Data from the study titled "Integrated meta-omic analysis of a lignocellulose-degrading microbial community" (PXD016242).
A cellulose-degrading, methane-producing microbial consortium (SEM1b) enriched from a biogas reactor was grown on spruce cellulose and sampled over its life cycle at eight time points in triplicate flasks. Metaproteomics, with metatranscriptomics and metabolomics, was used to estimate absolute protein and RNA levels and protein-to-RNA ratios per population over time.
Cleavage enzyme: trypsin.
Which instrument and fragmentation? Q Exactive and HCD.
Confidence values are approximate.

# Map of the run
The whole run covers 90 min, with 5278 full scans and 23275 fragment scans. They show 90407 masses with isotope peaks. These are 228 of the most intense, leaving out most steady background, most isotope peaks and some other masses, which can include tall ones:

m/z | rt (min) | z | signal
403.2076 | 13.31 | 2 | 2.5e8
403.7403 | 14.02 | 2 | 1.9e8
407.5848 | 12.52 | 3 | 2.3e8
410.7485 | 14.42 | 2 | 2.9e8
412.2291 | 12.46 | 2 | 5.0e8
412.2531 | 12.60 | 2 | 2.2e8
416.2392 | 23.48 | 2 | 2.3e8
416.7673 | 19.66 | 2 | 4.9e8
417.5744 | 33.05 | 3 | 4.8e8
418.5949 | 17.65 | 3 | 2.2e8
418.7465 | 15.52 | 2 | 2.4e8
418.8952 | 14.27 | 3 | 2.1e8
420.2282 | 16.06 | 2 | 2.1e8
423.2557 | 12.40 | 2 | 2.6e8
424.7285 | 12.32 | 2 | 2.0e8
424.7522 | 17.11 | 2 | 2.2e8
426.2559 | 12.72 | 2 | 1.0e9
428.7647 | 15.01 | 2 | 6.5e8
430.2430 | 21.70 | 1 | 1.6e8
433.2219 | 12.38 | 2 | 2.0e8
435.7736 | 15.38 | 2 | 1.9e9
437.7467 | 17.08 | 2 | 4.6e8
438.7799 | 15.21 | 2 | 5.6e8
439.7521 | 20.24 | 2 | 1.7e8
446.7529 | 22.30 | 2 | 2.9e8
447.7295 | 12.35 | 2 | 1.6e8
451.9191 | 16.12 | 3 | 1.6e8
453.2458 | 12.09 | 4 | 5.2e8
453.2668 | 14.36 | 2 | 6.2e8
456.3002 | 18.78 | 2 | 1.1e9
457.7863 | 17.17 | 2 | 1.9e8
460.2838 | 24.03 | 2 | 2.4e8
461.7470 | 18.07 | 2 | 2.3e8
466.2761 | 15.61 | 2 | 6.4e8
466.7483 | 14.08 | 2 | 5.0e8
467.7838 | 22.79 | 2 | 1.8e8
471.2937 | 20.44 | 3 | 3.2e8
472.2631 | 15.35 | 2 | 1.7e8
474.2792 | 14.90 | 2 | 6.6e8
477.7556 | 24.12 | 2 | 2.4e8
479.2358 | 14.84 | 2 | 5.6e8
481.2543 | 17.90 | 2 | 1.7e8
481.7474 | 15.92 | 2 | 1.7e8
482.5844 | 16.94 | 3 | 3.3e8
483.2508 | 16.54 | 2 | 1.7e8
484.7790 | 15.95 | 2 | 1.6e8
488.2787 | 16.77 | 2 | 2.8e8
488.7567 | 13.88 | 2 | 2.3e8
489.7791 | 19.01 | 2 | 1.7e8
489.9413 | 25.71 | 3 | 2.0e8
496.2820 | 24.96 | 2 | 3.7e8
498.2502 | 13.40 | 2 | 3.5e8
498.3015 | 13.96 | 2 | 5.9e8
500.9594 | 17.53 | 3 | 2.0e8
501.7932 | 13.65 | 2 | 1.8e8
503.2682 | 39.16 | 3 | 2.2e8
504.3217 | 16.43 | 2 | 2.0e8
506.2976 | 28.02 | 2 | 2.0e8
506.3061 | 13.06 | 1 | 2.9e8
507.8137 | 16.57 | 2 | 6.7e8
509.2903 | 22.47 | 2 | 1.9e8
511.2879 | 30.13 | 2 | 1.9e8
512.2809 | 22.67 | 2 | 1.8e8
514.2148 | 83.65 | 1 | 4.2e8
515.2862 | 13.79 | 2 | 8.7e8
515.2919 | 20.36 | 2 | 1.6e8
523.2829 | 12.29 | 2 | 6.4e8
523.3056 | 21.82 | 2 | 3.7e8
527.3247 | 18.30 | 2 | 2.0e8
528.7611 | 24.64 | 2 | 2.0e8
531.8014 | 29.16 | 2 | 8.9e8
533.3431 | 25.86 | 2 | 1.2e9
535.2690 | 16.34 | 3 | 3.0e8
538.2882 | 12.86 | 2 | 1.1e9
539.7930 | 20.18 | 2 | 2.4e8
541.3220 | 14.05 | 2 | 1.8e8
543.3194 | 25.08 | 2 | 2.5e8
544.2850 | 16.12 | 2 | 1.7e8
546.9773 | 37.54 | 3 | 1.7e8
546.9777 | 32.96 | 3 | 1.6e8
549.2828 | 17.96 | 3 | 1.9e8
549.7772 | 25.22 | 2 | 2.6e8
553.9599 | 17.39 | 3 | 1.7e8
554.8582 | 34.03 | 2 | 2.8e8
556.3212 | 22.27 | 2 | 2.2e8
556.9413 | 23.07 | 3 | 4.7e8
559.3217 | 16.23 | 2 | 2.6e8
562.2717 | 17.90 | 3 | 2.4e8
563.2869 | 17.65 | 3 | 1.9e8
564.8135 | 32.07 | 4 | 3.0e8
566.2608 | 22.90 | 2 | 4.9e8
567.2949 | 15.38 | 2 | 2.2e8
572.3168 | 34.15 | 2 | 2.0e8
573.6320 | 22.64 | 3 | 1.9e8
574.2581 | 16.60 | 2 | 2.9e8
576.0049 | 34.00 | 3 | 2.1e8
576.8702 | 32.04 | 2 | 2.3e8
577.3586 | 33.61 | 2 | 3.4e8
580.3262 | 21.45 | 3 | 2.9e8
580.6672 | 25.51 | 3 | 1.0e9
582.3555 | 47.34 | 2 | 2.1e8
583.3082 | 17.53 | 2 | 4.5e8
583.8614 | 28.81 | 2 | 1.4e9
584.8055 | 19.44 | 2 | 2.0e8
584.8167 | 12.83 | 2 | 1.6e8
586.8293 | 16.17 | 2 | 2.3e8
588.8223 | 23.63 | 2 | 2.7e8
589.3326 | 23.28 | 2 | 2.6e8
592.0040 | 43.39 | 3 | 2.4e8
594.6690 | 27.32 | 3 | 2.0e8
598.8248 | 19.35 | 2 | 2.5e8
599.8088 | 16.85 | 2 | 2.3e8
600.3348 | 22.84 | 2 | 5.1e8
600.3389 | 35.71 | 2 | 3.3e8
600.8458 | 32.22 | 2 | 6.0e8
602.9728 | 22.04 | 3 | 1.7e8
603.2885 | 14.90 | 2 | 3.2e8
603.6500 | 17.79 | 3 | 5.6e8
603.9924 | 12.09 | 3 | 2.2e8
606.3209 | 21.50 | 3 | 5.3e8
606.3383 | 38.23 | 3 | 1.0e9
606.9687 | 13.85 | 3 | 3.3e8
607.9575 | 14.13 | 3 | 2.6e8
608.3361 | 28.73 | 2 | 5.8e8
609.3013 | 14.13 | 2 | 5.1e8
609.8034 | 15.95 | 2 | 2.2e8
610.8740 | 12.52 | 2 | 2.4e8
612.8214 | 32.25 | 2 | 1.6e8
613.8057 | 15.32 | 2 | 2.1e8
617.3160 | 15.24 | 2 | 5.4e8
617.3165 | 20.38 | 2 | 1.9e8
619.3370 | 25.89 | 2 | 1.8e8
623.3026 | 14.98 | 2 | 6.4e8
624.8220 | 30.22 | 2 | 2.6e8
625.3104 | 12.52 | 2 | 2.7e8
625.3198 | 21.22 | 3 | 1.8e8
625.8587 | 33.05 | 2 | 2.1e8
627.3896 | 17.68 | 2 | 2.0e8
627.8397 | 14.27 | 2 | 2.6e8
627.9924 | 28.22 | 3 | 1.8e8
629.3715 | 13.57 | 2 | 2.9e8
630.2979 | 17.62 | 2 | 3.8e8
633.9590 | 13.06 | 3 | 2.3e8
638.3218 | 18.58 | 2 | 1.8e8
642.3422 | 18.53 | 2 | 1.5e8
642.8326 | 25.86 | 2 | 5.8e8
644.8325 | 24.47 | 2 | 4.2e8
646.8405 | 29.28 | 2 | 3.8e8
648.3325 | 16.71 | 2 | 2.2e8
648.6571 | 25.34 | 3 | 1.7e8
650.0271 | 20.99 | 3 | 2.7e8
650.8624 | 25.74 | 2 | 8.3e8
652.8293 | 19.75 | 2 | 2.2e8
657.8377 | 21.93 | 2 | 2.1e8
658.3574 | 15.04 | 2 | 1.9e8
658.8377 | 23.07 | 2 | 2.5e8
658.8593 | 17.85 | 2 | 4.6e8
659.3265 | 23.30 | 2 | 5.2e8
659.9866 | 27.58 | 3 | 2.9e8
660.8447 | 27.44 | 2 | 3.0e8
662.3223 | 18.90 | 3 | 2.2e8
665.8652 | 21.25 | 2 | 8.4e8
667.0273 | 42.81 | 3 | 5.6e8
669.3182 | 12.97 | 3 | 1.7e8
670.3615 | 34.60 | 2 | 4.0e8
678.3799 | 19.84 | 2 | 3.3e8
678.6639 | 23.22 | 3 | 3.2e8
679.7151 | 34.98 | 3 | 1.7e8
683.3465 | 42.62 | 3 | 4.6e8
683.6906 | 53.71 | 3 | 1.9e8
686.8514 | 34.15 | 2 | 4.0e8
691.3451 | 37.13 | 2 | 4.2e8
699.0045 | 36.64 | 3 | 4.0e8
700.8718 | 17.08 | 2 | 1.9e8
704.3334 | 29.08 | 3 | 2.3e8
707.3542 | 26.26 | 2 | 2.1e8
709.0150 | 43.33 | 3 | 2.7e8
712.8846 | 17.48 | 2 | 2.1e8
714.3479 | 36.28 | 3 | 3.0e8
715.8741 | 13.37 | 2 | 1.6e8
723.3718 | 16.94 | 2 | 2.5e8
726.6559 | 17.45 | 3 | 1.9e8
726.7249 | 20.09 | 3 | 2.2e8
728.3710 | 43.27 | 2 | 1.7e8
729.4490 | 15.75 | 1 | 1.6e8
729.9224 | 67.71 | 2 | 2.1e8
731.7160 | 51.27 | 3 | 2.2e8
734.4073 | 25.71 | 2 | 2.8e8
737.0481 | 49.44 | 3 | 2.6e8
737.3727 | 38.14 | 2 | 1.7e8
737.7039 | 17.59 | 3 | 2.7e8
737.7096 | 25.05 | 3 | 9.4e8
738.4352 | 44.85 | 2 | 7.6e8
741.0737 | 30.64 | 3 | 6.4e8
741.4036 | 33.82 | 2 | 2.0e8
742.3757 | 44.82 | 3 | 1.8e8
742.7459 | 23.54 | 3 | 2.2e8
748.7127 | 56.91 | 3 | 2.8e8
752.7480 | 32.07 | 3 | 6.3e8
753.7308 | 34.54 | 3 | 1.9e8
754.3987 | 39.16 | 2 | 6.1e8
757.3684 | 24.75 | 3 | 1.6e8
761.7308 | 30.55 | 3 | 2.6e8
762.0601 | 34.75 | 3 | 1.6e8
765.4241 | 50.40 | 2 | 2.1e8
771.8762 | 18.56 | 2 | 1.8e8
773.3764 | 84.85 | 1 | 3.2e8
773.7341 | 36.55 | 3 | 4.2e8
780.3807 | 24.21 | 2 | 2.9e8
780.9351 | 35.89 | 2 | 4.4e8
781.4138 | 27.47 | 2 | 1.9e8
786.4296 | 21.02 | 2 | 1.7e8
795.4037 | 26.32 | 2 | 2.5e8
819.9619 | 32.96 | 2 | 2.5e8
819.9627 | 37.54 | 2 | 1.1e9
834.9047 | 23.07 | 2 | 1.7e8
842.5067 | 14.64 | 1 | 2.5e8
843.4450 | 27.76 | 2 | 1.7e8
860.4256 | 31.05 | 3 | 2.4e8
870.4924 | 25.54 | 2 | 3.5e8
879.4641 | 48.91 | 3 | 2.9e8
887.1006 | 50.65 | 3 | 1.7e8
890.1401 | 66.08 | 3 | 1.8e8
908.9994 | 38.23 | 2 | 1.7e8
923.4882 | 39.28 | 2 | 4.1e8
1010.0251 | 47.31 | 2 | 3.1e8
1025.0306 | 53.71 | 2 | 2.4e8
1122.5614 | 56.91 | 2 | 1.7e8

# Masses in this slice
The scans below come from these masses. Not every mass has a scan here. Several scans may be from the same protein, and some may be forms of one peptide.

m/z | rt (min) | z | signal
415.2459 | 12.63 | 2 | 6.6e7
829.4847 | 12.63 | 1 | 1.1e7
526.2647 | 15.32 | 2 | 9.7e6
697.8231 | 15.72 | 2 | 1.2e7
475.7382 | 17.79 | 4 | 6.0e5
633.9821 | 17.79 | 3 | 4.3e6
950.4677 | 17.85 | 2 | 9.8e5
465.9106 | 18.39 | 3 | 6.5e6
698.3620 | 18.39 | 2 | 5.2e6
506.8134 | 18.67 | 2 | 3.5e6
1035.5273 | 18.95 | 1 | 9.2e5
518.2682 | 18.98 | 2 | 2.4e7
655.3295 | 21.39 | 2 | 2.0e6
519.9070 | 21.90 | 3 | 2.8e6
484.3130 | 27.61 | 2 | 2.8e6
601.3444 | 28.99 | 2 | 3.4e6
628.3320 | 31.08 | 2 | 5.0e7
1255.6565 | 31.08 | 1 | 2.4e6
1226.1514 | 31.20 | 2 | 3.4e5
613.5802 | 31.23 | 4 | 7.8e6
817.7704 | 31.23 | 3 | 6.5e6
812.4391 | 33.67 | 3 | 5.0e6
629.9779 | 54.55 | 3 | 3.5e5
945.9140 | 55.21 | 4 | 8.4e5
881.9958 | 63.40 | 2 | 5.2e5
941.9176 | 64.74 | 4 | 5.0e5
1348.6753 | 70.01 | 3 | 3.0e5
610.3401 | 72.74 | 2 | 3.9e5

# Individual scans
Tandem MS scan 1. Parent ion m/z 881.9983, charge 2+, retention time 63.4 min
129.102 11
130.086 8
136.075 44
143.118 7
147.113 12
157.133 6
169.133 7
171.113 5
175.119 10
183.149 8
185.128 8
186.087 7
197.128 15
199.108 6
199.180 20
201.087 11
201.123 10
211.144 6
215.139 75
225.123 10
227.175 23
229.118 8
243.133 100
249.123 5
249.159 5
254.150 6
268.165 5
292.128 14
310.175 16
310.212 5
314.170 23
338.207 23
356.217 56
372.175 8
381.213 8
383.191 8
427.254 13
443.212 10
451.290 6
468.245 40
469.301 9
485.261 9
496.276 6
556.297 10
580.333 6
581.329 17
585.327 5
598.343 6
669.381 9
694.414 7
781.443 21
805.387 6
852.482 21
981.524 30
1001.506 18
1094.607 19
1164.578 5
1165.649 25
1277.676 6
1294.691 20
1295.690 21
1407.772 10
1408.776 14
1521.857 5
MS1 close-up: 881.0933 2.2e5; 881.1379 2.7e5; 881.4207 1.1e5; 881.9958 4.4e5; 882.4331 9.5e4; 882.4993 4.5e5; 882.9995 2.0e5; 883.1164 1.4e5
Matched peaks:
147.113,y1+ +K
694.414,y6+
1165.649,y11+
1407.772,y13+ +EL
227.175,b2+ +LI
356.217,b3+ +E
485.261,b4+ +E
598.343,b5+ +L
129.102,y1-H2O+
130.086,y1-NH3+
338.207,b3-H2O+
580.333,b5-H2O+
199.180,a2+
372.175,int(IEE)
1408.776,y13+ isotope
Peptide: LIEELDSLGVSFISIK [0.25]; alternatively LEIAIEQ(deam)ARNHGLLGK [0.25]; alternatively LEIAIEQARN(deam)HGLLGK [0.15]; alternatively none of these [0.35]

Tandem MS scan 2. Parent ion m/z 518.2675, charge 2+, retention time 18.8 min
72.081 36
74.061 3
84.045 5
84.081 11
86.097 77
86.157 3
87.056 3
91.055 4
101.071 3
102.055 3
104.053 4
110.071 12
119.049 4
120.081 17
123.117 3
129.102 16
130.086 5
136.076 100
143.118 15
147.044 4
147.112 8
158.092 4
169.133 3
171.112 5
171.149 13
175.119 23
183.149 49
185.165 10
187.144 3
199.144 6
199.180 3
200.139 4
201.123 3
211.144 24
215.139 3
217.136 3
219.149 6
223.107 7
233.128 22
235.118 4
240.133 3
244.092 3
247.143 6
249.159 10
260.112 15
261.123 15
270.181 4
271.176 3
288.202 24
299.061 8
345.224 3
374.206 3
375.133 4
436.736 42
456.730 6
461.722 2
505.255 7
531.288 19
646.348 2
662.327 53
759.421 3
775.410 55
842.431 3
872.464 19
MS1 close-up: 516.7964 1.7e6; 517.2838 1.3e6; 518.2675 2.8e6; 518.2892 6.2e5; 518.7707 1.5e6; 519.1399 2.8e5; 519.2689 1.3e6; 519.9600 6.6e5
Matched peaks:
175.119,y1+ +R
288.202,y2+ +I
531.288,y4+ +NE
662.327,y5+ +M
775.410,y6+ +L
872.464,y7+ +P
436.736,y7++
261.123,b2+ +YP
374.206,b3+ +L
158.092,y1-NH3+
271.176,y2-NH3+
233.128,a2+
183.149,int(PL-CO)
211.144,int(PL)
244.092,int(NE)
375.133,int(MNE)
84.045,immonium E-H2O
86.097,immonium L/I
87.056,immonium N
102.055,immonium E
104.053,immonium M
136.076,immonium Y
Peptide: YPLMNEIR [0.99]
From: Aldehyde-alcohol dehydrogenase (Cthe_0423, A3DCI2, Acetivibrio thermocellus)

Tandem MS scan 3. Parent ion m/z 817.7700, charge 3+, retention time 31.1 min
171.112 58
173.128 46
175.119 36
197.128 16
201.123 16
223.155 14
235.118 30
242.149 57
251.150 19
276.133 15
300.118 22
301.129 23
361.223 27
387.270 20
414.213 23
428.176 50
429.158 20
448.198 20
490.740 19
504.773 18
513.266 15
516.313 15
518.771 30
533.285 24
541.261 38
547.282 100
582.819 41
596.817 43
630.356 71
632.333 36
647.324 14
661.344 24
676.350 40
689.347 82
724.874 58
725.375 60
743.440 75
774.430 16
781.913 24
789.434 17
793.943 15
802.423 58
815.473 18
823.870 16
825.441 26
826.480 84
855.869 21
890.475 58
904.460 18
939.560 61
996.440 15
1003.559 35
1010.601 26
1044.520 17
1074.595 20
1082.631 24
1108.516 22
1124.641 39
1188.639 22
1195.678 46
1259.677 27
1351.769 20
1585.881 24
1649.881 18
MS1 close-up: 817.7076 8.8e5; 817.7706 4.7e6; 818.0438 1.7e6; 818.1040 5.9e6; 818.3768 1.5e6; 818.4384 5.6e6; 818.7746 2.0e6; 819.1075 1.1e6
Matched peaks:
175.119,y1+ +R
387.270,y3+ +VI
516.313,y4+ +E
630.356,y5+ +N
743.440,y6+ +I
890.475,y7+ +M(ox)
1003.559,y8+ +L
1074.595,y9+ +A
1188.639,y10+ +N
1259.677,y11+ +A
1649.881,y15+
825.441,y15++
171.112,b2+ +LG
242.149,b3+ +A
802.423,b7+
518.771,b9++ +PH
547.282,b10++ +G
596.817,b11++ +V
632.333,b12++ +A
724.874,b14++ +NA
826.480,y7-CH4SO+
939.560,y8-CH4SO+
1010.601,y9-CH4SO+
1124.641,y10-CH4SO+
1195.678,y11-CH4SO+
1351.769,y13-CH4SO+
1585.881,y15-CH4SO+
774.430,a7+
223.155,int(HL-CO)
235.118,int(PH)
251.150,int(HL)
276.133,int(GAF)
301.129,int(YH)
414.213,int(YHL)
448.198,int(FYH)
725.375,b14++ isotope
Peptide: LGAFYHLPHGVANALM(ox)INEVIR [0.99]
From: Aldehyde-alcohol dehydrogenase (Cthe_0423, A3DCI2, Acetivibrio thermocellus)
Further peaks fit a co-eluting peptide: TVPSDQIPDGWM(ox)GM(ox)DIGEETIK [z=3] - b2+ 201.123, y6+ 676.350, y7+ 789.434, y8+ 904.460, y10+ 1108.516

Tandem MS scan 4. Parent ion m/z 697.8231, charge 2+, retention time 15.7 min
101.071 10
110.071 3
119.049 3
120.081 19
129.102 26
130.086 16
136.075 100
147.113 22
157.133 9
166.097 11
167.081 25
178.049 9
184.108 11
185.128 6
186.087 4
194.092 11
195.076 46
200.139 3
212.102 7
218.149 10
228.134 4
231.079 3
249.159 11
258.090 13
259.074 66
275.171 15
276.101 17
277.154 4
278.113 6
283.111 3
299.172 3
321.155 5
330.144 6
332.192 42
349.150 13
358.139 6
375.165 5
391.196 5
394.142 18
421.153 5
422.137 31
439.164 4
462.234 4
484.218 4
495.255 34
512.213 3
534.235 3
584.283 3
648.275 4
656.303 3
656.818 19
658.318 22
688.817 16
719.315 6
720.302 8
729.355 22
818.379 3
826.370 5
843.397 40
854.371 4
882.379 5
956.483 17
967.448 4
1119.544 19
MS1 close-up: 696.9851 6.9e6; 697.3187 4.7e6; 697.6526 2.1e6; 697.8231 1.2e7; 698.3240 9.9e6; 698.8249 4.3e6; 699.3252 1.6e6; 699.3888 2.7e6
Matched peaks:
147.113,y1+ +K
218.149,y2+ +A
275.171,y3+ +G
332.192,y4+ +G
495.255,y5+ +Y
658.318,y6+ +Y
729.355,y7+ +A
843.397,y8+ +N
956.483,y9+ +L
1119.544,y10+ +Y
276.101,b2+ +QM(ox)
439.164,b3+ +Y
129.102,y1-H2O+
130.086,y1-NH3+
200.139,y2-H2O+
826.370,y8-NH3+
212.102,b2-CH4SO+
258.090,b2-H2O+
259.074,b2-NH3+
375.165,b3-CH4SO+
421.153,b3-H2O+
422.137,b3-NH3+
534.235,b4-H2O+
648.275,b5-H2O+
719.315,b6-H2O+
720.302,b6-NH3+
882.379,b7-H2O+
101.071,a1+
688.817,precursor-H2O++
186.087,int(NA)
228.134,int(LN)
249.159,int(YL-CO)
277.154,int(YL)
278.113,int(YGG)
299.172,int(LNA)
349.150,int(NAY)
391.196,int(YLN)
462.234,int(YLNA)
512.213,int(NAYY)
136.075,immonium Y
Peptide: QM(ox)YLNAYYGGAK [0.99]
From: Aldehyde-alcohol dehydrogenase (Cthe_0423, A3DCI2, Acetivibrio thermocellus)

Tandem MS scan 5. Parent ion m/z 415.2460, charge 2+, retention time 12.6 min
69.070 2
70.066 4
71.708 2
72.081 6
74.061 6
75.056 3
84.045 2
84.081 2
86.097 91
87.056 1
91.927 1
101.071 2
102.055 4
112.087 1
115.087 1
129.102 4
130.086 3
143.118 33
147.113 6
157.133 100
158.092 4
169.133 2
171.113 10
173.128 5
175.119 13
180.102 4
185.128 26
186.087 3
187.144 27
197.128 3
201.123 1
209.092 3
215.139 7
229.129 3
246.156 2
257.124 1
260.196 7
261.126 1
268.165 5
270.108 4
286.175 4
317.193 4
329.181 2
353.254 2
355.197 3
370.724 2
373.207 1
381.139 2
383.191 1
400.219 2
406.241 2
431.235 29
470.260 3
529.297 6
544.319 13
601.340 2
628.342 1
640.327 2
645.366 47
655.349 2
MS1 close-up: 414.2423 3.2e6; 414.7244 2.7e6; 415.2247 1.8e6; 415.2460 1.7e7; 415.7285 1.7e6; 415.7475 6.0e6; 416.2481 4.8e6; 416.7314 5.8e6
Matched peaks:
175.119,y1+ +R
246.156,y2+ +A
317.193,y3+ +A
431.235,y4+ +N
544.319,y5+ +I
645.366,y6+ +T
185.128,b2+ +AI
286.175,b3+ +T
158.092,y1-NH3+
229.129,y2-NH3+
628.342,y6-NH3+
370.724,y7-H2O++
268.165,b3-H2O+
157.133,a2+
406.241,precursor-H2O++
186.087,int(NA)
187.144,int(IT-CO)
197.128,int(IT-H2O)
215.139,int(IT)
257.124,int(NAA)
329.181,int(TIN)
400.219,int(TINA)
74.061,immonium T
86.097,immonium L/I
87.056,immonium N
112.087,immonium R-NH3
Peptide: AITINAAR [0.90]
From: Amidohydrolase (Cst_c26610, L7VTC2, Thermoclostridium stercorarium)

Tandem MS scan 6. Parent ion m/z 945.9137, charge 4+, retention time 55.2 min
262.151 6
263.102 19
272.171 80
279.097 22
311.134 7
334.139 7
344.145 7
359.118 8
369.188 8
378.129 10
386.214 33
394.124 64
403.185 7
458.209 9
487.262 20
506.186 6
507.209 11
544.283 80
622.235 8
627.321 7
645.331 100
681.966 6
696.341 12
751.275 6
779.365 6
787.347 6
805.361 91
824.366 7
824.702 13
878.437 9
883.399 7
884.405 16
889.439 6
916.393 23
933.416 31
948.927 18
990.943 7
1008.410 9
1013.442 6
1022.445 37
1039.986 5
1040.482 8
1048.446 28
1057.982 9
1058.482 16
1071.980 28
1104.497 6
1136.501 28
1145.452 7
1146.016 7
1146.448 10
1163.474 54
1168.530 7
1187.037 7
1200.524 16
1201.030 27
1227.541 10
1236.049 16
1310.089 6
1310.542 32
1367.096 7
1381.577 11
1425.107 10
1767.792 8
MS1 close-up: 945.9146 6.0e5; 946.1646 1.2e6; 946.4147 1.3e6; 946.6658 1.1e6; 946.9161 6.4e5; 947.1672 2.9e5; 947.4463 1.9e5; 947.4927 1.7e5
Matched peaks:
272.171,y2+ +PR
386.214,y3+ +N
487.262,y4+ +T
544.283,y5+ +G
645.331,y6+ +T
805.361,y7+ +C(cam)
403.185,y7++
933.416,y8+ +Q
1048.446,y9+ +D
1163.474,y10+ +D
1310.542,y11+ +F
1381.577,y12+ +A
279.097,b2+ +DY
394.124,b3+ +D
507.209,b4+ +I
622.235,b5+ +D
751.275,b6+ +E
1008.410,b8+ +KE
1767.792,b14+
884.405,b14++
948.927,b15++ +E
1022.445,b16++ +M(ox)
681.966,b16+++
1071.980,b17++ +V
1136.501,b18++ +E
1200.524,b19++ +Q
1236.049,b20++ +A
824.366,b20+++
1367.096,b22++ +FD
369.188,y3-NH3+
627.321,y6-H2O+
787.347,y7-H2O+
916.393,y8-NH3+
458.209,y8-H2O++
1145.452,y10-H2O+
1146.448,y10-NH3+
1013.442,b16-H2O++
1227.541,b20-NH3++
263.102,int(FD)
334.139,int(AFD)
344.145,int(DID)
359.118,int(DDQ)
378.129,int(FDD)
506.186,int(FDDQ)
824.702,b20+++ isotope
1201.030,b19++ isotope
Peptide: DYDIDEKEFLDRLDEM(ox)VEQAFDDQC(cam)TGTNPR [0.99]
From: Aldehyde-alcohol dehydrogenase (Cthe_0423, A3DCI2, Acetivibrio thermocellus)

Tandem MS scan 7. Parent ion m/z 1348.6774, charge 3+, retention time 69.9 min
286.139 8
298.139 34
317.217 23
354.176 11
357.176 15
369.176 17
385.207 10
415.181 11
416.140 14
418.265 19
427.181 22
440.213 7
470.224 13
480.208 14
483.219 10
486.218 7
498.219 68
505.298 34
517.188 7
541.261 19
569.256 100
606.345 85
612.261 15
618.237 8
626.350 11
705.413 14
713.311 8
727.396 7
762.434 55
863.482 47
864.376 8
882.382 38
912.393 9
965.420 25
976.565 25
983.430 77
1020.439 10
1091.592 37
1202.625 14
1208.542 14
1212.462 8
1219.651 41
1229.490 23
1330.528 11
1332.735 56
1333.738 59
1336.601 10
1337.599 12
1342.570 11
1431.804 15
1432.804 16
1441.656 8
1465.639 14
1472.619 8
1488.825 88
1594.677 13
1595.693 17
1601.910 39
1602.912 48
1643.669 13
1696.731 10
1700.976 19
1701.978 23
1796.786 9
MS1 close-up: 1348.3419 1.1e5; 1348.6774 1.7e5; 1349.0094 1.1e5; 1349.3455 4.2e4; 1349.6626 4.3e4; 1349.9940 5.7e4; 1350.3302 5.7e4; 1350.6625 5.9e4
Matched peaks: -
Peptide: unknown

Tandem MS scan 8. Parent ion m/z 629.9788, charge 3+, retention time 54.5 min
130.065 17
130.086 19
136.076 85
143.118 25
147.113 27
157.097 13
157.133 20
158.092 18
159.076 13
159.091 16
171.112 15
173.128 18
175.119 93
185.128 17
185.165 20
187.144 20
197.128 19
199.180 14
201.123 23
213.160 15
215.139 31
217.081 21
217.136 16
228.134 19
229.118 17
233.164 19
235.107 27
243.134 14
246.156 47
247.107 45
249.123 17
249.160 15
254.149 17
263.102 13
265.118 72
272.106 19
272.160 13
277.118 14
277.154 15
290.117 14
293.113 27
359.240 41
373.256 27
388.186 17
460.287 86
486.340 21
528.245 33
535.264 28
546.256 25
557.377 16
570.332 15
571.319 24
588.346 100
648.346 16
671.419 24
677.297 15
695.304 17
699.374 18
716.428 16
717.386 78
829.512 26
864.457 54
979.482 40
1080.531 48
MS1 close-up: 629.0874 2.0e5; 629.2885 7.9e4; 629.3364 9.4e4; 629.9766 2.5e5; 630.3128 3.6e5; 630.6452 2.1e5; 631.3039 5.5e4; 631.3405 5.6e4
Matched peaks:
175.119,y1+ +R
246.156,y2+ +A
359.240,y3+ +L
460.287,y4+ +T
588.346,y5+ +Q
717.386,y6+ +E
864.457,y7+ +F
979.482,y8+ +D
1080.531,y9+ +T
293.113,b2+ +EY
695.304,b6+
158.092,y1-NH3+
570.332,y5-H2O+
571.319,y5-NH3+
699.374,y6-H2O+
388.186,b3-H2O+
546.256,b5-H2O+
677.297,b6-H2O+
265.118,a2+
143.118,int(LG-CO)
157.133,int(LA-CO)
159.076,int(GT)
171.112,int(LG)
185.128,int(LA)
187.144,int(LT-CO)
197.128,int(LT-H2O)
215.139,int(LT)
217.081,int(TD)
235.107,int(DF-CO)
249.123,int(FE-CO)
249.160,int(YL-CO)
254.149,int(LGT-H2O)
263.102,int(DF)
272.106,int(GTM-H2O)
272.160,int(LGT)
277.118,int(FE)
277.154,int(YL)
290.117,int(GTM)
136.076,immonium Y
Peptide: EYLGTMLTDFEQTLAR [0.99]
From: Dipeptide transport system permease protein DppC (COPRO5265_0638, B5Y896, Coprothermobacter proteolyticus)

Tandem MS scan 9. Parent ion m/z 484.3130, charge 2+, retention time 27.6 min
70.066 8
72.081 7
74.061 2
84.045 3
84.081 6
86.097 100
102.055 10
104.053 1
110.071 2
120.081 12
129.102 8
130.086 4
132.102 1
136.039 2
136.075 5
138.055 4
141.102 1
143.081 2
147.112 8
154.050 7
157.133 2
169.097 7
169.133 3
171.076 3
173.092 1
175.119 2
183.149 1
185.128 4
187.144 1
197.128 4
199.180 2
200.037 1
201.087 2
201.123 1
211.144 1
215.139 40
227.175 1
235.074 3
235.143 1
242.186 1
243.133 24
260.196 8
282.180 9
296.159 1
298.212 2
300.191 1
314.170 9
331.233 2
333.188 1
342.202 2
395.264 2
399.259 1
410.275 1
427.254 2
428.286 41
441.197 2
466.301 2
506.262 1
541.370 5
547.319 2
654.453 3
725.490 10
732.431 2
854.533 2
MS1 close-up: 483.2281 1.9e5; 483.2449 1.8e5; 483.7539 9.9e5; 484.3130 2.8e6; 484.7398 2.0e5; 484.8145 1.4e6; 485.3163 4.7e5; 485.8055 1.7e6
Matched peaks:
147.112,y1+ +K
260.196,y2+ +L
331.233,y3+ +A
428.286,y4+ +P
541.370,y5+ +I
654.453,y6+ +L
725.490,y7+ +A
854.533,y8+ +E
243.133,b2+ +LE
314.170,b3+ +A
427.254,b4+ +L
129.102,y1-H2O+
130.086,y1-NH3+
242.186,y2-H2O+
410.275,y4-H2O+
296.159,b3-H2O+
215.139,a2+
399.259,a4+
141.102,int(PA-CO)
157.133,int(AL-CO)
169.097,int(PA)
173.092,int(EA-CO)
183.149,int(IP-CO)
185.128,int(AL)
199.180,int(LI-CO)
201.087,int(EA)
211.144,int(IP)
227.175,int(LI)
282.180,int(IPA)
298.212,int(ALI)
395.264,int(ALIP)
70.066,immonium P
84.045,immonium E-H2O
84.081,immonium K-NH3
86.097,immonium L/I
102.055,immonium E
Peptide: LEALIPALK [0.99]
From: Amidohydrolase (Cst_c26610, L7VTC2, Thermoclostridium stercorarium)

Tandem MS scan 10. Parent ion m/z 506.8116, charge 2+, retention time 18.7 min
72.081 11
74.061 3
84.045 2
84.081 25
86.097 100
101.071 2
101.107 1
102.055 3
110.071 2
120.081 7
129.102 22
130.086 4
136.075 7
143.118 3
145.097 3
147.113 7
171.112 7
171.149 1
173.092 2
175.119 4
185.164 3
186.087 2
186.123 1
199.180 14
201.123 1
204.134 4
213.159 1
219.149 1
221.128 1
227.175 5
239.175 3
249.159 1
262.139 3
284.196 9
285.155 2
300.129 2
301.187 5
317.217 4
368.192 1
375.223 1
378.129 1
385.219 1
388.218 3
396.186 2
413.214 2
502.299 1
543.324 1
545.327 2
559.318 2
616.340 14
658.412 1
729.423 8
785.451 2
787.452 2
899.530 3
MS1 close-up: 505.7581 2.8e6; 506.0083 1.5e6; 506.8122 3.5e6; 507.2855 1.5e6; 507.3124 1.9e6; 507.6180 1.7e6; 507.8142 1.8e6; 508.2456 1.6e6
Matched peaks:
147.113,y1+ +K
204.134,y2+ +G
317.217,y3+ +L
502.299,y5+ +GQ
559.318,y6+ +G
616.340,y7+ +G
729.423,y8+ +I
899.530,y10+ +GI
171.112,b2+ +IG
284.196,b3+ +I
129.102,y1-H2O+
130.086,y1-NH3+
186.123,y2-H2O+
143.118,a2+
186.087,int(GQ)
199.180,int(II-CO)
227.175,int(II)
285.155,int(IGGG)
300.129,int(GGGQ)
84.045,immonium Q-NH3
84.081,immonium K-NH3
86.097,immonium L/I
101.071,immonium Q
101.107,immonium K
Peptide: IGIIGGGQLGK [0.99]
From: N5-carboxyaminoimidazole ribonucleotide synthase (purK, F4LU53, Tepidanaerobacter acetatoxydans)

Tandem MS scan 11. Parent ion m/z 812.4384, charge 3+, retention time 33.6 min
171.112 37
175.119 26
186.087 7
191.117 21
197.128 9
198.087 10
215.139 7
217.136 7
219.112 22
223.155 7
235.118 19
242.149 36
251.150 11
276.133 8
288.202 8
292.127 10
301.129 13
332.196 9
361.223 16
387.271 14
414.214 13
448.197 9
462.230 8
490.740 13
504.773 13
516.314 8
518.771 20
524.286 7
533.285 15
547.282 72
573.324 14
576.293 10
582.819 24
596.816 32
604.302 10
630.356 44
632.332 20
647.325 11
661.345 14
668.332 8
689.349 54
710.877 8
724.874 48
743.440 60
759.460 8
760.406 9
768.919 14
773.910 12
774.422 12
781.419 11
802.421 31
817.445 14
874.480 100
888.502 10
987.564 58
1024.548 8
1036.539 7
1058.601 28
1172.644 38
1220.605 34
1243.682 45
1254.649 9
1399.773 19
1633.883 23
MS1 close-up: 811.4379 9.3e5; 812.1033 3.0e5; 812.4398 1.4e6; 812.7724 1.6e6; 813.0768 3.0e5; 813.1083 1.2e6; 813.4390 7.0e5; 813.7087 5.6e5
Against scan 3, this peptide measures about 15.99 Da lighter. Recurring here: scan 3's b11++, b12++, b14++, y1+, y3+, y4+, y5+ and y6+. Shifted by that mass: scan 3's y7+ to 874.480, y8+ to 987.564, y9+ to 1058.601, y10+ to 1172.644, y11+ to 1243.682.
Matched peaks:
175.119,y1+ +R
288.202,y2+ +I
387.271,y3+ +V
516.314,y4+ +E
630.356,y5+ +N
743.440,y6+ +I
874.480,y7+ +M
987.564,y8+ +L
1058.601,y9+ +A
1172.644,y10+ +N
1243.682,y11+ +A
1399.773,y13+ +GV
768.919,y14++ +H
1633.883,y15+ +P
817.445,y15++
171.112,b2+ +LG
242.149,b3+ +A
802.421,b7+
1036.539,b9+ +PH
518.771,b9++
547.282,b10++ +G
596.816,b11++ +V
632.332,b12++ +A
724.874,b14++ +NA
781.419,b15++ +L
760.406,y14-NH3++
186.087,int(AN)
191.117,int(AF-CO)
219.112,int(AF)
223.155,int(HL-CO)
235.118,int(PH)
251.150,int(HL)
276.133,int(GAF)
301.129,int(YH)
414.214,int(YHL)
448.197,int(FYH)
Peptide: LGAFYHLPHGVANALMINEVIR [0.99]
From: Aldehyde-alcohol dehydrogenase (Cthe_0423, A3DCI2, Acetivibrio thermocellus)

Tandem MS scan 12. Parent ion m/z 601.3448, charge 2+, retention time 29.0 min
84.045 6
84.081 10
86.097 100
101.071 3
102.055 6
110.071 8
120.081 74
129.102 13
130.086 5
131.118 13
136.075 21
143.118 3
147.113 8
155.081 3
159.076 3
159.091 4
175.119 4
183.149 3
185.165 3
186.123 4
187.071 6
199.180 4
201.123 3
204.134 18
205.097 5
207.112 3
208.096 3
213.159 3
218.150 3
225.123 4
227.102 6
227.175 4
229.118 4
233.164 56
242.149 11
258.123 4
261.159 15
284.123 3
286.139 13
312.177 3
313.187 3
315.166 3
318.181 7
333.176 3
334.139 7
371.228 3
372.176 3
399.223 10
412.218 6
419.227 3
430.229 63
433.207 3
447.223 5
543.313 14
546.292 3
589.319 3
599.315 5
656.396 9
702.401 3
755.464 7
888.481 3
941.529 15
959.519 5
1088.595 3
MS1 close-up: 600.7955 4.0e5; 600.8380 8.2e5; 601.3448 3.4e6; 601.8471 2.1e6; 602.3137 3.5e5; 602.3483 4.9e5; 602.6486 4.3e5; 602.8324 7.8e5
Matched peaks:
147.113,y1+ +K
204.134,y2+ +G
333.176,y3+ +E
430.229,y4+ +P
543.313,y5+ +L
656.396,y6+ +I
755.464,y7+ +V
941.529,y9+ +GE
1088.595,y10+ +F
261.159,b2+ +LF
318.181,b3+ +G
447.223,b4+ +E
546.292,b5+ +V
129.102,y1-H2O+
130.086,y1-NH3+
186.123,y2-H2O+
315.166,y3-H2O+
412.218,y4-H2O+
233.164,a2+
419.227,a4+
159.076,int(GE-CO)
185.165,int(VI-CO)
187.071,int(GE)
199.180,int(IL-CO)
201.123,int(EV-CO)
205.097,int(FG)
213.159,int(VI)
227.102,int(PE)
227.175,int(IL)
229.118,int(EV)
284.123,int(PEG)
286.139,int(GEV)
334.139,int(FGE)
399.223,int(GEVI)
433.207,int(FGEV)
84.045,immonium E-H2O
84.081,immonium K-NH3
86.097,immonium L/I
102.055,immonium E
120.081,immonium F
Peptide: LFGEVILPEGK [0.99]
From: Meso-diaminopimelate D-dehydrogenase (ddh, A3DDX7, Acetivibrio thermocellus)

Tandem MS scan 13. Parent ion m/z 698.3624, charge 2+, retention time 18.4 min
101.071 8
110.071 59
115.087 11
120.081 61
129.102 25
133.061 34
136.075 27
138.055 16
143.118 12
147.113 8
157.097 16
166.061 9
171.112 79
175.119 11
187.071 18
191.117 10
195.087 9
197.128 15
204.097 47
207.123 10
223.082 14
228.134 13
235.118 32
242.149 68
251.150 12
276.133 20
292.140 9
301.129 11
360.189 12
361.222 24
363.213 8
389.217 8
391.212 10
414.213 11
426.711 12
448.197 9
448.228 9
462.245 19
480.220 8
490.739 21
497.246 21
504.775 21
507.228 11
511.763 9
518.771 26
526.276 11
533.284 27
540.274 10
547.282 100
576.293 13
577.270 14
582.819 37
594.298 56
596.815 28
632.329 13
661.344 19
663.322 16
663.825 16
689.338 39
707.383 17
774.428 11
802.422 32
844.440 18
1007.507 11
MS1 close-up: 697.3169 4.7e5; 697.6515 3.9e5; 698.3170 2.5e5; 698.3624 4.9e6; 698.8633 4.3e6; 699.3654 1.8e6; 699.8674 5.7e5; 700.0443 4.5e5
Relative to scan 11, the neutral mass is about 1039.58 Da lighter. The peaks in common include scan 11's b2+, b3+, b7+, b9++, b10++, b11++ and b12++. Moved by the same mass: scan 11's y10+ to 133.061 (y1+ here), y11+ to 204.097 (y2+ here), y13+ to 360.189 (y4+ here), y15+ to 594.298 (y6+ here).
Matched peaks:
133.061,y1+ +N
204.097,y2+ +A
360.189,y4+ +GV
497.246,y5+ +H
594.298,y6+ +P
707.383,y7+ +L
844.440,y8+ +H
1007.507,y9+ +Y
171.112,b2+ +LG
242.149,b3+ +A
389.217,b4+ +F
689.338,b6+ +YH
802.422,b7+ +L
518.771,b9++ +PH
547.282,b10++ +G
596.815,b11++ +V
632.329,b12++ +A
187.071,y2-NH3+
480.220,y5-NH3+
577.270,y6-NH3+
414.213,y8-NH3++
143.118,a2+
361.222,a4+
661.344,a6+
774.428,a7+
129.102,int(GV-CO)
157.097,int(GV)
195.087,int(HG)
207.123,int(PH-CO)
228.134,int(GVA)
235.118,int(PH)
251.150,int(HL)
276.133,int(GAF)
292.140,int(PHG)
301.129,int(YH)
448.197,int(FYH)
462.245,int(PHGVA)
110.071,immonium H
120.081,immonium F
136.075,immonium Y
Peptide: LGAFYHLPHGVAN [0.99]
From: Aldehyde-alcohol dehydrogenase (Cthe_0423, A3DCI2, Acetivibrio thermocellus)

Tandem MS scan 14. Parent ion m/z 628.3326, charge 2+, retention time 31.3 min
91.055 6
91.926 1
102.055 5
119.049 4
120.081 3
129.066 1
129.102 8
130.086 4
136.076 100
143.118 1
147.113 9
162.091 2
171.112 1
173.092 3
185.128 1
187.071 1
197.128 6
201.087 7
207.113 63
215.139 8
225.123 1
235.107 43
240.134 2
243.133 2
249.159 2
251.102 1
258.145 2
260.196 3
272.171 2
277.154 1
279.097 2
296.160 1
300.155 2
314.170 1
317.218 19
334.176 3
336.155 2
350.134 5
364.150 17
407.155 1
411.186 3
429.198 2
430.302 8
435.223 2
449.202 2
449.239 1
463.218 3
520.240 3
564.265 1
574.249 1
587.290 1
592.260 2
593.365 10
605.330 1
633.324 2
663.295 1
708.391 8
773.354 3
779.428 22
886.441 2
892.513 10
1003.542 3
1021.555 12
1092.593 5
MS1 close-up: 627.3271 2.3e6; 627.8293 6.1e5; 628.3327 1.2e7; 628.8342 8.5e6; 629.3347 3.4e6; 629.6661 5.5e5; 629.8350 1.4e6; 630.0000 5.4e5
Matched peaks:
147.113,y1+ +K
260.196,y2+ +L
317.218,y3+ +G
430.302,y4+ +I
593.365,y5+ +Y
708.391,y6+ +D
779.428,y7+ +A
892.513,y8+ +I
1021.555,y9+ +E
1092.593,y10+ +A
235.107,b2+ +YA
364.150,b3+ +E
663.295,b6+ +IAD
129.102,y1-H2O+
130.086,y1-NH3+
1003.542,y9-H2O+
207.113,a2+
336.155,a3+
143.118,int(IG-CO)
171.112,int(IG)
173.092,int(AE-CO)
185.128,int(IA)
187.071,int(AD)
201.087,int(AE)
215.139,int(EI-CO)
225.123,int(EI-H2O)
243.133,int(EI)
249.159,int(YI-CO)
251.102,int(DY-CO)
277.154,int(YI)
279.097,int(DY)
296.160,int(AEI-H2O)
300.155,int(IAD)
314.170,int(AEI)
334.176,int(YIG)
350.134,int(ADY)
429.198,int(EIAD)
449.202,int(DYIG)
463.218,int(IADY)
102.055,immonium E
136.076,immonium Y
Peptide: YAEIADYIGLK [0.99]
From: Aldehyde-alcohol dehydrogenase (Cthe_0423, A3DCI2, Acetivibrio thermocellus)
Further peaks fit a co-eluting peptide: GVTLIADWEPR [z=2] - b3+ 258.145, y2+ 272.171, y4+ 587.290, y6+ 773.354, y7+ 886.441

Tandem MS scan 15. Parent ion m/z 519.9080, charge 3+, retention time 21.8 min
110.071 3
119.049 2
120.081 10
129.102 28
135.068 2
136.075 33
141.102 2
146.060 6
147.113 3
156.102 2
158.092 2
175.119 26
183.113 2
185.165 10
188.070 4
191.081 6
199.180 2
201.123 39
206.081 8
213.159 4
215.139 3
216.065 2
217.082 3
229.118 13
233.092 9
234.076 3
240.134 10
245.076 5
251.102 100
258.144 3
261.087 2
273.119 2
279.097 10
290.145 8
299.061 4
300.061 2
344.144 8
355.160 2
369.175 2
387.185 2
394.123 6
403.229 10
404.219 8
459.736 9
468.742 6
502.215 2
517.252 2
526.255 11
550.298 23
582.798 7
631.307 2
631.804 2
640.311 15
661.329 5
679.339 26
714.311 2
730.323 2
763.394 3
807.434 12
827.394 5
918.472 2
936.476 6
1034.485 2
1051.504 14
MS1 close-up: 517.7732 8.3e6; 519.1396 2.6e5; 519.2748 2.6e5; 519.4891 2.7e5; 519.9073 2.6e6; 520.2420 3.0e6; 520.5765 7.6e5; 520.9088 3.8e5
Matched peaks:
175.119,y1+ +R
290.145,y2+ +D
403.229,y3+ +L
550.298,y4+ +F
679.339,y5+ +E
807.434,y6+ +K
404.219,y6++
936.476,y7+ +E
468.742,y7++
1051.504,y8+ +D
526.255,y8++
582.798,y9++ +I
640.311,y10++ +D
279.097,b2+ +DY
394.123,b3+ +D
158.092,y1-NH3+
273.119,y2-NH3+
661.329,y5-H2O+
918.472,y7-H2O+
459.736,y7-H2O++
1034.485,y8-NH3+
517.252,y8-H2O++
631.307,y10-H2O++
261.087,b2-H2O+
251.102,a2+
201.123,int(DI-CO)
217.082,int(DE-CO)
229.118,int(DI)
240.134,int(EK-H2O)
245.076,int(DE)
258.144,int(EK)
344.144,int(DID)
369.175,int(EKE-H2O)
387.185,int(EKE)
502.215,int(DEKE)
120.081,immonium F
136.075,immonium Y
631.804,y10-H2O++ isotope
Peptide: DYDIDEKEFLDR [0.99]
From: Aldehyde-alcohol dehydrogenase (Cthe_0423, A3DCI2, Acetivibrio thermocellus)

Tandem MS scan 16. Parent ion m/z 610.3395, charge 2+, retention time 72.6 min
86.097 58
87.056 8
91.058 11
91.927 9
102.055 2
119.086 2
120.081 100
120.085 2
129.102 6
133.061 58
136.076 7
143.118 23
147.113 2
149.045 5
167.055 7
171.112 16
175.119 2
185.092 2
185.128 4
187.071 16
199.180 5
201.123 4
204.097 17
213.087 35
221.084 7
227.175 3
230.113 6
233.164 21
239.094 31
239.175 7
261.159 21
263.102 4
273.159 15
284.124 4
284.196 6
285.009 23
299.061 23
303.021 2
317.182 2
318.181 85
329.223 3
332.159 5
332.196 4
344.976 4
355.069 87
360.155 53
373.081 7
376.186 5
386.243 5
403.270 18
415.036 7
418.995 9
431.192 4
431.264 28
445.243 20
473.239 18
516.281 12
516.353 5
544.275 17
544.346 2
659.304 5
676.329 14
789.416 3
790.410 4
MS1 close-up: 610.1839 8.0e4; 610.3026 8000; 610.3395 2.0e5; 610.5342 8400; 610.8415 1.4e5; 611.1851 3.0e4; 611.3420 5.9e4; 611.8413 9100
Matched peaks: -
Peptide: unknown

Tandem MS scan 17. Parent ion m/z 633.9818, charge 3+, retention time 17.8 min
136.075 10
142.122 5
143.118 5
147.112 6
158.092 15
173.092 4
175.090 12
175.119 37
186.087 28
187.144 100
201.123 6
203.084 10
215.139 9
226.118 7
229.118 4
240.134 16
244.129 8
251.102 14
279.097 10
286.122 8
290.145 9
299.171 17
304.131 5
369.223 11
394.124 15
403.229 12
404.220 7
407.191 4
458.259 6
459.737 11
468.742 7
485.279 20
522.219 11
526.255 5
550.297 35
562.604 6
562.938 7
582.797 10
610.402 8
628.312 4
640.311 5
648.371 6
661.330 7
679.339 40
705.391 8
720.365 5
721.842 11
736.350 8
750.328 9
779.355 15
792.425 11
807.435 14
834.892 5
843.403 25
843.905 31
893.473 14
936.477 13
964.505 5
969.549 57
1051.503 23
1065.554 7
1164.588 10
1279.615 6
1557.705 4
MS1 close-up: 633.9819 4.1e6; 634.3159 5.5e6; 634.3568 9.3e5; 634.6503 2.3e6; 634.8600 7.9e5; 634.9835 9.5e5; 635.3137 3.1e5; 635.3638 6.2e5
Compared with scan 15, this peptide measures about 342.22 Da heavier. Recurring here: scan 15's y6+, y6++, y7+, y7++, y8+, y8++, y9++ and y10++. Moved by the same mass: that scan's b3+ to 736.350 (b6+ here).
Matched peaks:
175.119,y1+ +R
290.145,y2+ +D
403.229,y3+ +L
550.297,y4+ +F
679.339,y5+ +E
807.435,y6+ +K
404.220,y6++
936.477,y7+ +E
468.742,y7++
1051.503,y8+ +D
526.255,y8++
1164.588,y9+ +I
582.797,y9++
1279.615,y10+ +D
640.311,y10++
721.842,y11++ +Y
1557.705,y12+ +D
779.355,y12++
843.403,y13++ +K
562.604,y13+++
215.139,b2+ +TI
458.259,b4+ +KD
736.350,b6+ +YD
158.092,y1-NH3+
661.330,y5-H2O+
459.737,y7-H2O++
834.892,y13-NH3++
187.144,a2+
628.312,precursor-NH3+++
201.123,int(DI-CO)
229.118,int(DI)
244.129,int(KD)
251.102,int(DY-CO)
279.097,int(DY)
394.124,int(DYD)
407.191,int(KDY)
522.219,int(KDYD)
136.075,immonium Y
562.938,y13+++ isotope
843.905,y13++ isotope
Peptide: TIKDYDIDEKEFLDR [0.99]
From: Aldehyde-alcohol dehydrogenase (Cthe_0423, A3DCI2, Acetivibrio thermocellus)
Further peaks fit a co-eluting peptide: NAIPFDKLPPR [z=2] - b2+ 186.087, b3+ 299.171, y3+ 369.223, y5+ 610.402, y8+ 969.549

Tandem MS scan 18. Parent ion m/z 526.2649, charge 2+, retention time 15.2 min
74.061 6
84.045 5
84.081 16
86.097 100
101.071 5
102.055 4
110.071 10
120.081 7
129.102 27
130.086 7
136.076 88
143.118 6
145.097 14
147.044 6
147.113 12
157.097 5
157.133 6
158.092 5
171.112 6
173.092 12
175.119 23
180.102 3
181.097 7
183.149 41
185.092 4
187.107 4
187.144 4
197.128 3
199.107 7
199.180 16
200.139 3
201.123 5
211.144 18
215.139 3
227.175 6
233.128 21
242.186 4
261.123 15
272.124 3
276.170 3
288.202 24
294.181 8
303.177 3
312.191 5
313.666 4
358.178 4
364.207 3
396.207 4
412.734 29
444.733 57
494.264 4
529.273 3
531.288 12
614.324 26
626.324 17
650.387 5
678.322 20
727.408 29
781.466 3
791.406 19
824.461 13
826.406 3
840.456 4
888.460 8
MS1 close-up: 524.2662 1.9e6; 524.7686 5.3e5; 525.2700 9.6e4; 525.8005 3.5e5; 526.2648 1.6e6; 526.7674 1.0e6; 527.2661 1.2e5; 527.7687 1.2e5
Against scan 2, the neutral mass is about 15.99 Da heavier. Shared peaks include scan 2's b2+, y1+, y2+ and y4+. Shifted by that mass, divided by the ion's charge: scan 2's y5+ to 678.322, y6+ to 791.406, y7+ to 888.460, y7++ to 444.733.
Matched peaks:
175.119,y1+ +R
288.202,y2+ +I
531.288,y4+ +NE
678.322,y5+ +M(ox)
791.406,y6+ +L
396.207,y6++
888.460,y7+ +P
444.733,y7++
261.123,b2+ +YP
158.092,y1-NH3+
614.324,y5-CH4SO+
727.408,y6-CH4SO+
364.207,y6-CH4SO++
824.461,y7-CH4SO+
412.734,y7-CH4SO++
233.128,a2+
494.264,precursor-CH4SO++
183.149,int(PL-CO)
211.144,int(PL)
358.178,int(PLM(ox))
84.045,immonium E-H2O
86.097,immonium L/I
102.055,immonium E
136.076,immonium Y
Peptide: YPLM(ox)NEIR [0.99]
From: Aldehyde-alcohol dehydrogenase (Cthe_0423, A3DCI2, Acetivibrio thermocellus)

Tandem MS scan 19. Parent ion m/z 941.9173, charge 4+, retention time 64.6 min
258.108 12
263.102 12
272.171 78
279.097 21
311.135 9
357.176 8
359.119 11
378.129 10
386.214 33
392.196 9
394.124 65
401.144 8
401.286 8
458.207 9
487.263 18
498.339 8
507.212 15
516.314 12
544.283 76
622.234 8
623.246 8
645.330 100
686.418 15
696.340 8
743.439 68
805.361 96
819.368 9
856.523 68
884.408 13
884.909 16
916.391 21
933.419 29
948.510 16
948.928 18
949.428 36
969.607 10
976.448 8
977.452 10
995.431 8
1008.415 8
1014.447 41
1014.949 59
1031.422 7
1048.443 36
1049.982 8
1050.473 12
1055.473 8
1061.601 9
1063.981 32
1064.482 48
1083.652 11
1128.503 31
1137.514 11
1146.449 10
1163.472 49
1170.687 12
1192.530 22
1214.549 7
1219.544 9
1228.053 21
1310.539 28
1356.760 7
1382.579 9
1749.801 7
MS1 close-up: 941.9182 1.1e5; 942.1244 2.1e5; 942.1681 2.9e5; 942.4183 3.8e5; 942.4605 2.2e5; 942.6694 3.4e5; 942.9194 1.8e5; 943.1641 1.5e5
Compared with scan 6, this peptide measures about 15.99 Da lighter. Shared peaks include that scan's y4+, y5+, y6+, y7+, y8+, y9+, y10+ and y11+. Shifted by that mass, divided by the ion's charge: scan 6's b16++ to 1014.447, b17++ to 1063.981, b18++ to 1128.503, b19++ to 1192.530, b20++ to 1228.053.
Matched peaks:
272.171,y2+ +PR
386.214,y3+ +N
487.263,y4+ +T
544.283,y5+ +G
645.330,y6+ +T
805.361,y7+ +C(cam)
933.419,y8+ +Q
1048.443,y9+ +D
1163.472,y10+ +D
1310.539,y11+ +F
279.097,b2+ +DY
394.124,b3+ +D
507.212,b4+ +I
622.234,b5+ +D
1008.415,b8+ +EKE
884.408,b14++
948.928,b15++ +E
1014.447,b16++ +M
1063.981,b17++ +V
1128.503,b18++ +E
1192.530,b19++ +Q
1228.053,b20++ +A
916.391,y8-NH3+
458.207,y8-H2O++
1031.422,y9-NH3+
1146.449,y10-NH3+
1749.801,b14-H2O+
1055.473,b17-NH3++
1219.544,b20-NH3++
258.108,int(EQ)
263.102,int(FD)
357.176,int(VEQ)
359.119,int(DDQ)
378.129,int(FDD)
884.909,b14++ isotope
949.428,b15++ isotope
1014.949,b16++ isotope
1064.482,b17++ isotope
Peptide: DYDIDEKEFLDRLDEMVEQAFDDQC(cam)TGTNPR [0.99]
From: Aldehyde-alcohol dehydrogenase (Cthe_0423, A3DCI2, Acetivibrio thermocellus)
Further peaks fit a co-eluting peptide: EYGC(cam)IMQLGGDDQWSNILGGIDLIR [z=3] - y3+ 401.286, y4+ 516.314, b5+ 623.246, y6+ 686.418, y7+ 743.439, y8+ 856.523, y9+ 969.607, b8+ 995.431, y10+ 1083.652, y11+ 1170.687, y12+ 1356.760

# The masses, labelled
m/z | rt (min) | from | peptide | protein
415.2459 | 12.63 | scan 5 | AITINAAR | Amidohydrolase (L7VTC2)
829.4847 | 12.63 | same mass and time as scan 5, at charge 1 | AITINAAR | Amidohydrolase (L7VTC2)
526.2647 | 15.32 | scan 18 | YPLM(ox)NEIR | Aldehyde-alcohol dehydrogenase (A3DCI2)
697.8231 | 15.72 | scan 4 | QM(ox)YLNAYYGGAK | Aldehyde-alcohol dehydrogenase (A3DCI2)
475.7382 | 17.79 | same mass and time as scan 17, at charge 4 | TIKDYDIDEKEFLDR | Aldehyde-alcohol dehydrogenase (A3DCI2)
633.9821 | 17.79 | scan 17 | TIKDYDIDEKEFLDR | Aldehyde-alcohol dehydrogenase (A3DCI2)
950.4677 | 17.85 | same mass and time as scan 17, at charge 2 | TIKDYDIDEKEFLDR | Aldehyde-alcohol dehydrogenase (A3DCI2)
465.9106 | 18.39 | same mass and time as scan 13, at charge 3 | LGAFYHLPHGVAN | Aldehyde-alcohol dehydrogenase (A3DCI2)
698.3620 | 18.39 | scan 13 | LGAFYHLPHGVAN | Aldehyde-alcohol dehydrogenase (A3DCI2)
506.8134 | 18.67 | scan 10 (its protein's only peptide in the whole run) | IGIIGGGQLGK | purK (rests on one peptide)
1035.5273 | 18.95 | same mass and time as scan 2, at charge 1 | YPLMNEIR | Aldehyde-alcohol dehydrogenase (A3DCI2)
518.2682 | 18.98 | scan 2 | YPLMNEIR | Aldehyde-alcohol dehydrogenase (A3DCI2)
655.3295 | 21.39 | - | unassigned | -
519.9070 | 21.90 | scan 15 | DYDIDEKEFLDR | Aldehyde-alcohol dehydrogenase (A3DCI2)
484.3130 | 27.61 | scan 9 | LEALIPALK | Amidohydrolase (L7VTC2)
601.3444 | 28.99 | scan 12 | LFGEVILPEGK | ddh
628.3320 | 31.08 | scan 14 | YAEIADYIGLK | Aldehyde-alcohol dehydrogenase (A3DCI2)
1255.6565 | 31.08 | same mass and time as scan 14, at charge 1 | YAEIADYIGLK | Aldehyde-alcohol dehydrogenase (A3DCI2)
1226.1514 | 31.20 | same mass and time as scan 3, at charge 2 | LGAFYHLPHGVANALM(ox)INEVIR | Aldehyde-alcohol dehydrogenase (A3DCI2)
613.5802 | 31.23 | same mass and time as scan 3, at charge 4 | LGAFYHLPHGVANALM(ox)INEVIR | Aldehyde-alcohol dehydrogenase (A3DCI2)
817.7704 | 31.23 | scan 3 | LGAFYHLPHGVANALM(ox)INEVIR | Aldehyde-alcohol dehydrogenase (A3DCI2)
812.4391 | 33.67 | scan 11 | LGAFYHLPHGVANALMINEVIR | Aldehyde-alcohol dehydrogenase (A3DCI2)
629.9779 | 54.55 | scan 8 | EYLGTMLTDFEQTLAR | Dipeptide transport system permease protein DppC (B5Y896)
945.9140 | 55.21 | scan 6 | DYDIDEKEFLDRLDEM(ox)VEQAFDDQC(cam)TGTNPR | Aldehyde-alcohol dehydrogenase (A3DCI2)
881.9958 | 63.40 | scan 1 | LIEELDSLGVSFISIK (only a guess) | -
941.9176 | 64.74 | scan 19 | DYDIDEKEFLDRLDEMVEQAFDDQC(cam)TGTNPR | Aldehyde-alcohol dehydrogenase (A3DCI2)
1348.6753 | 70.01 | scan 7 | unassigned | -
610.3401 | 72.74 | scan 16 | unassigned | -

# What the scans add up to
- Scans 2, 3, 4, 6, 11, 13, 14, 15, 17, 18 and 19: 8 peptides of Aldehyde-alcohol dehydrogenase (Cthe_0423, A3DCI2, Acetivibrio thermocellus). These scans cover residues 736-757, 782-792 and 819-872 of its 873 residues.
- Scans 5 and 9: 2 peptides of Amidohydrolase (Cst_c26610, L7VTC2, Thermoclostridium stercorarium). These scans cover residues 216-224 and 341-348 of its 395 residues.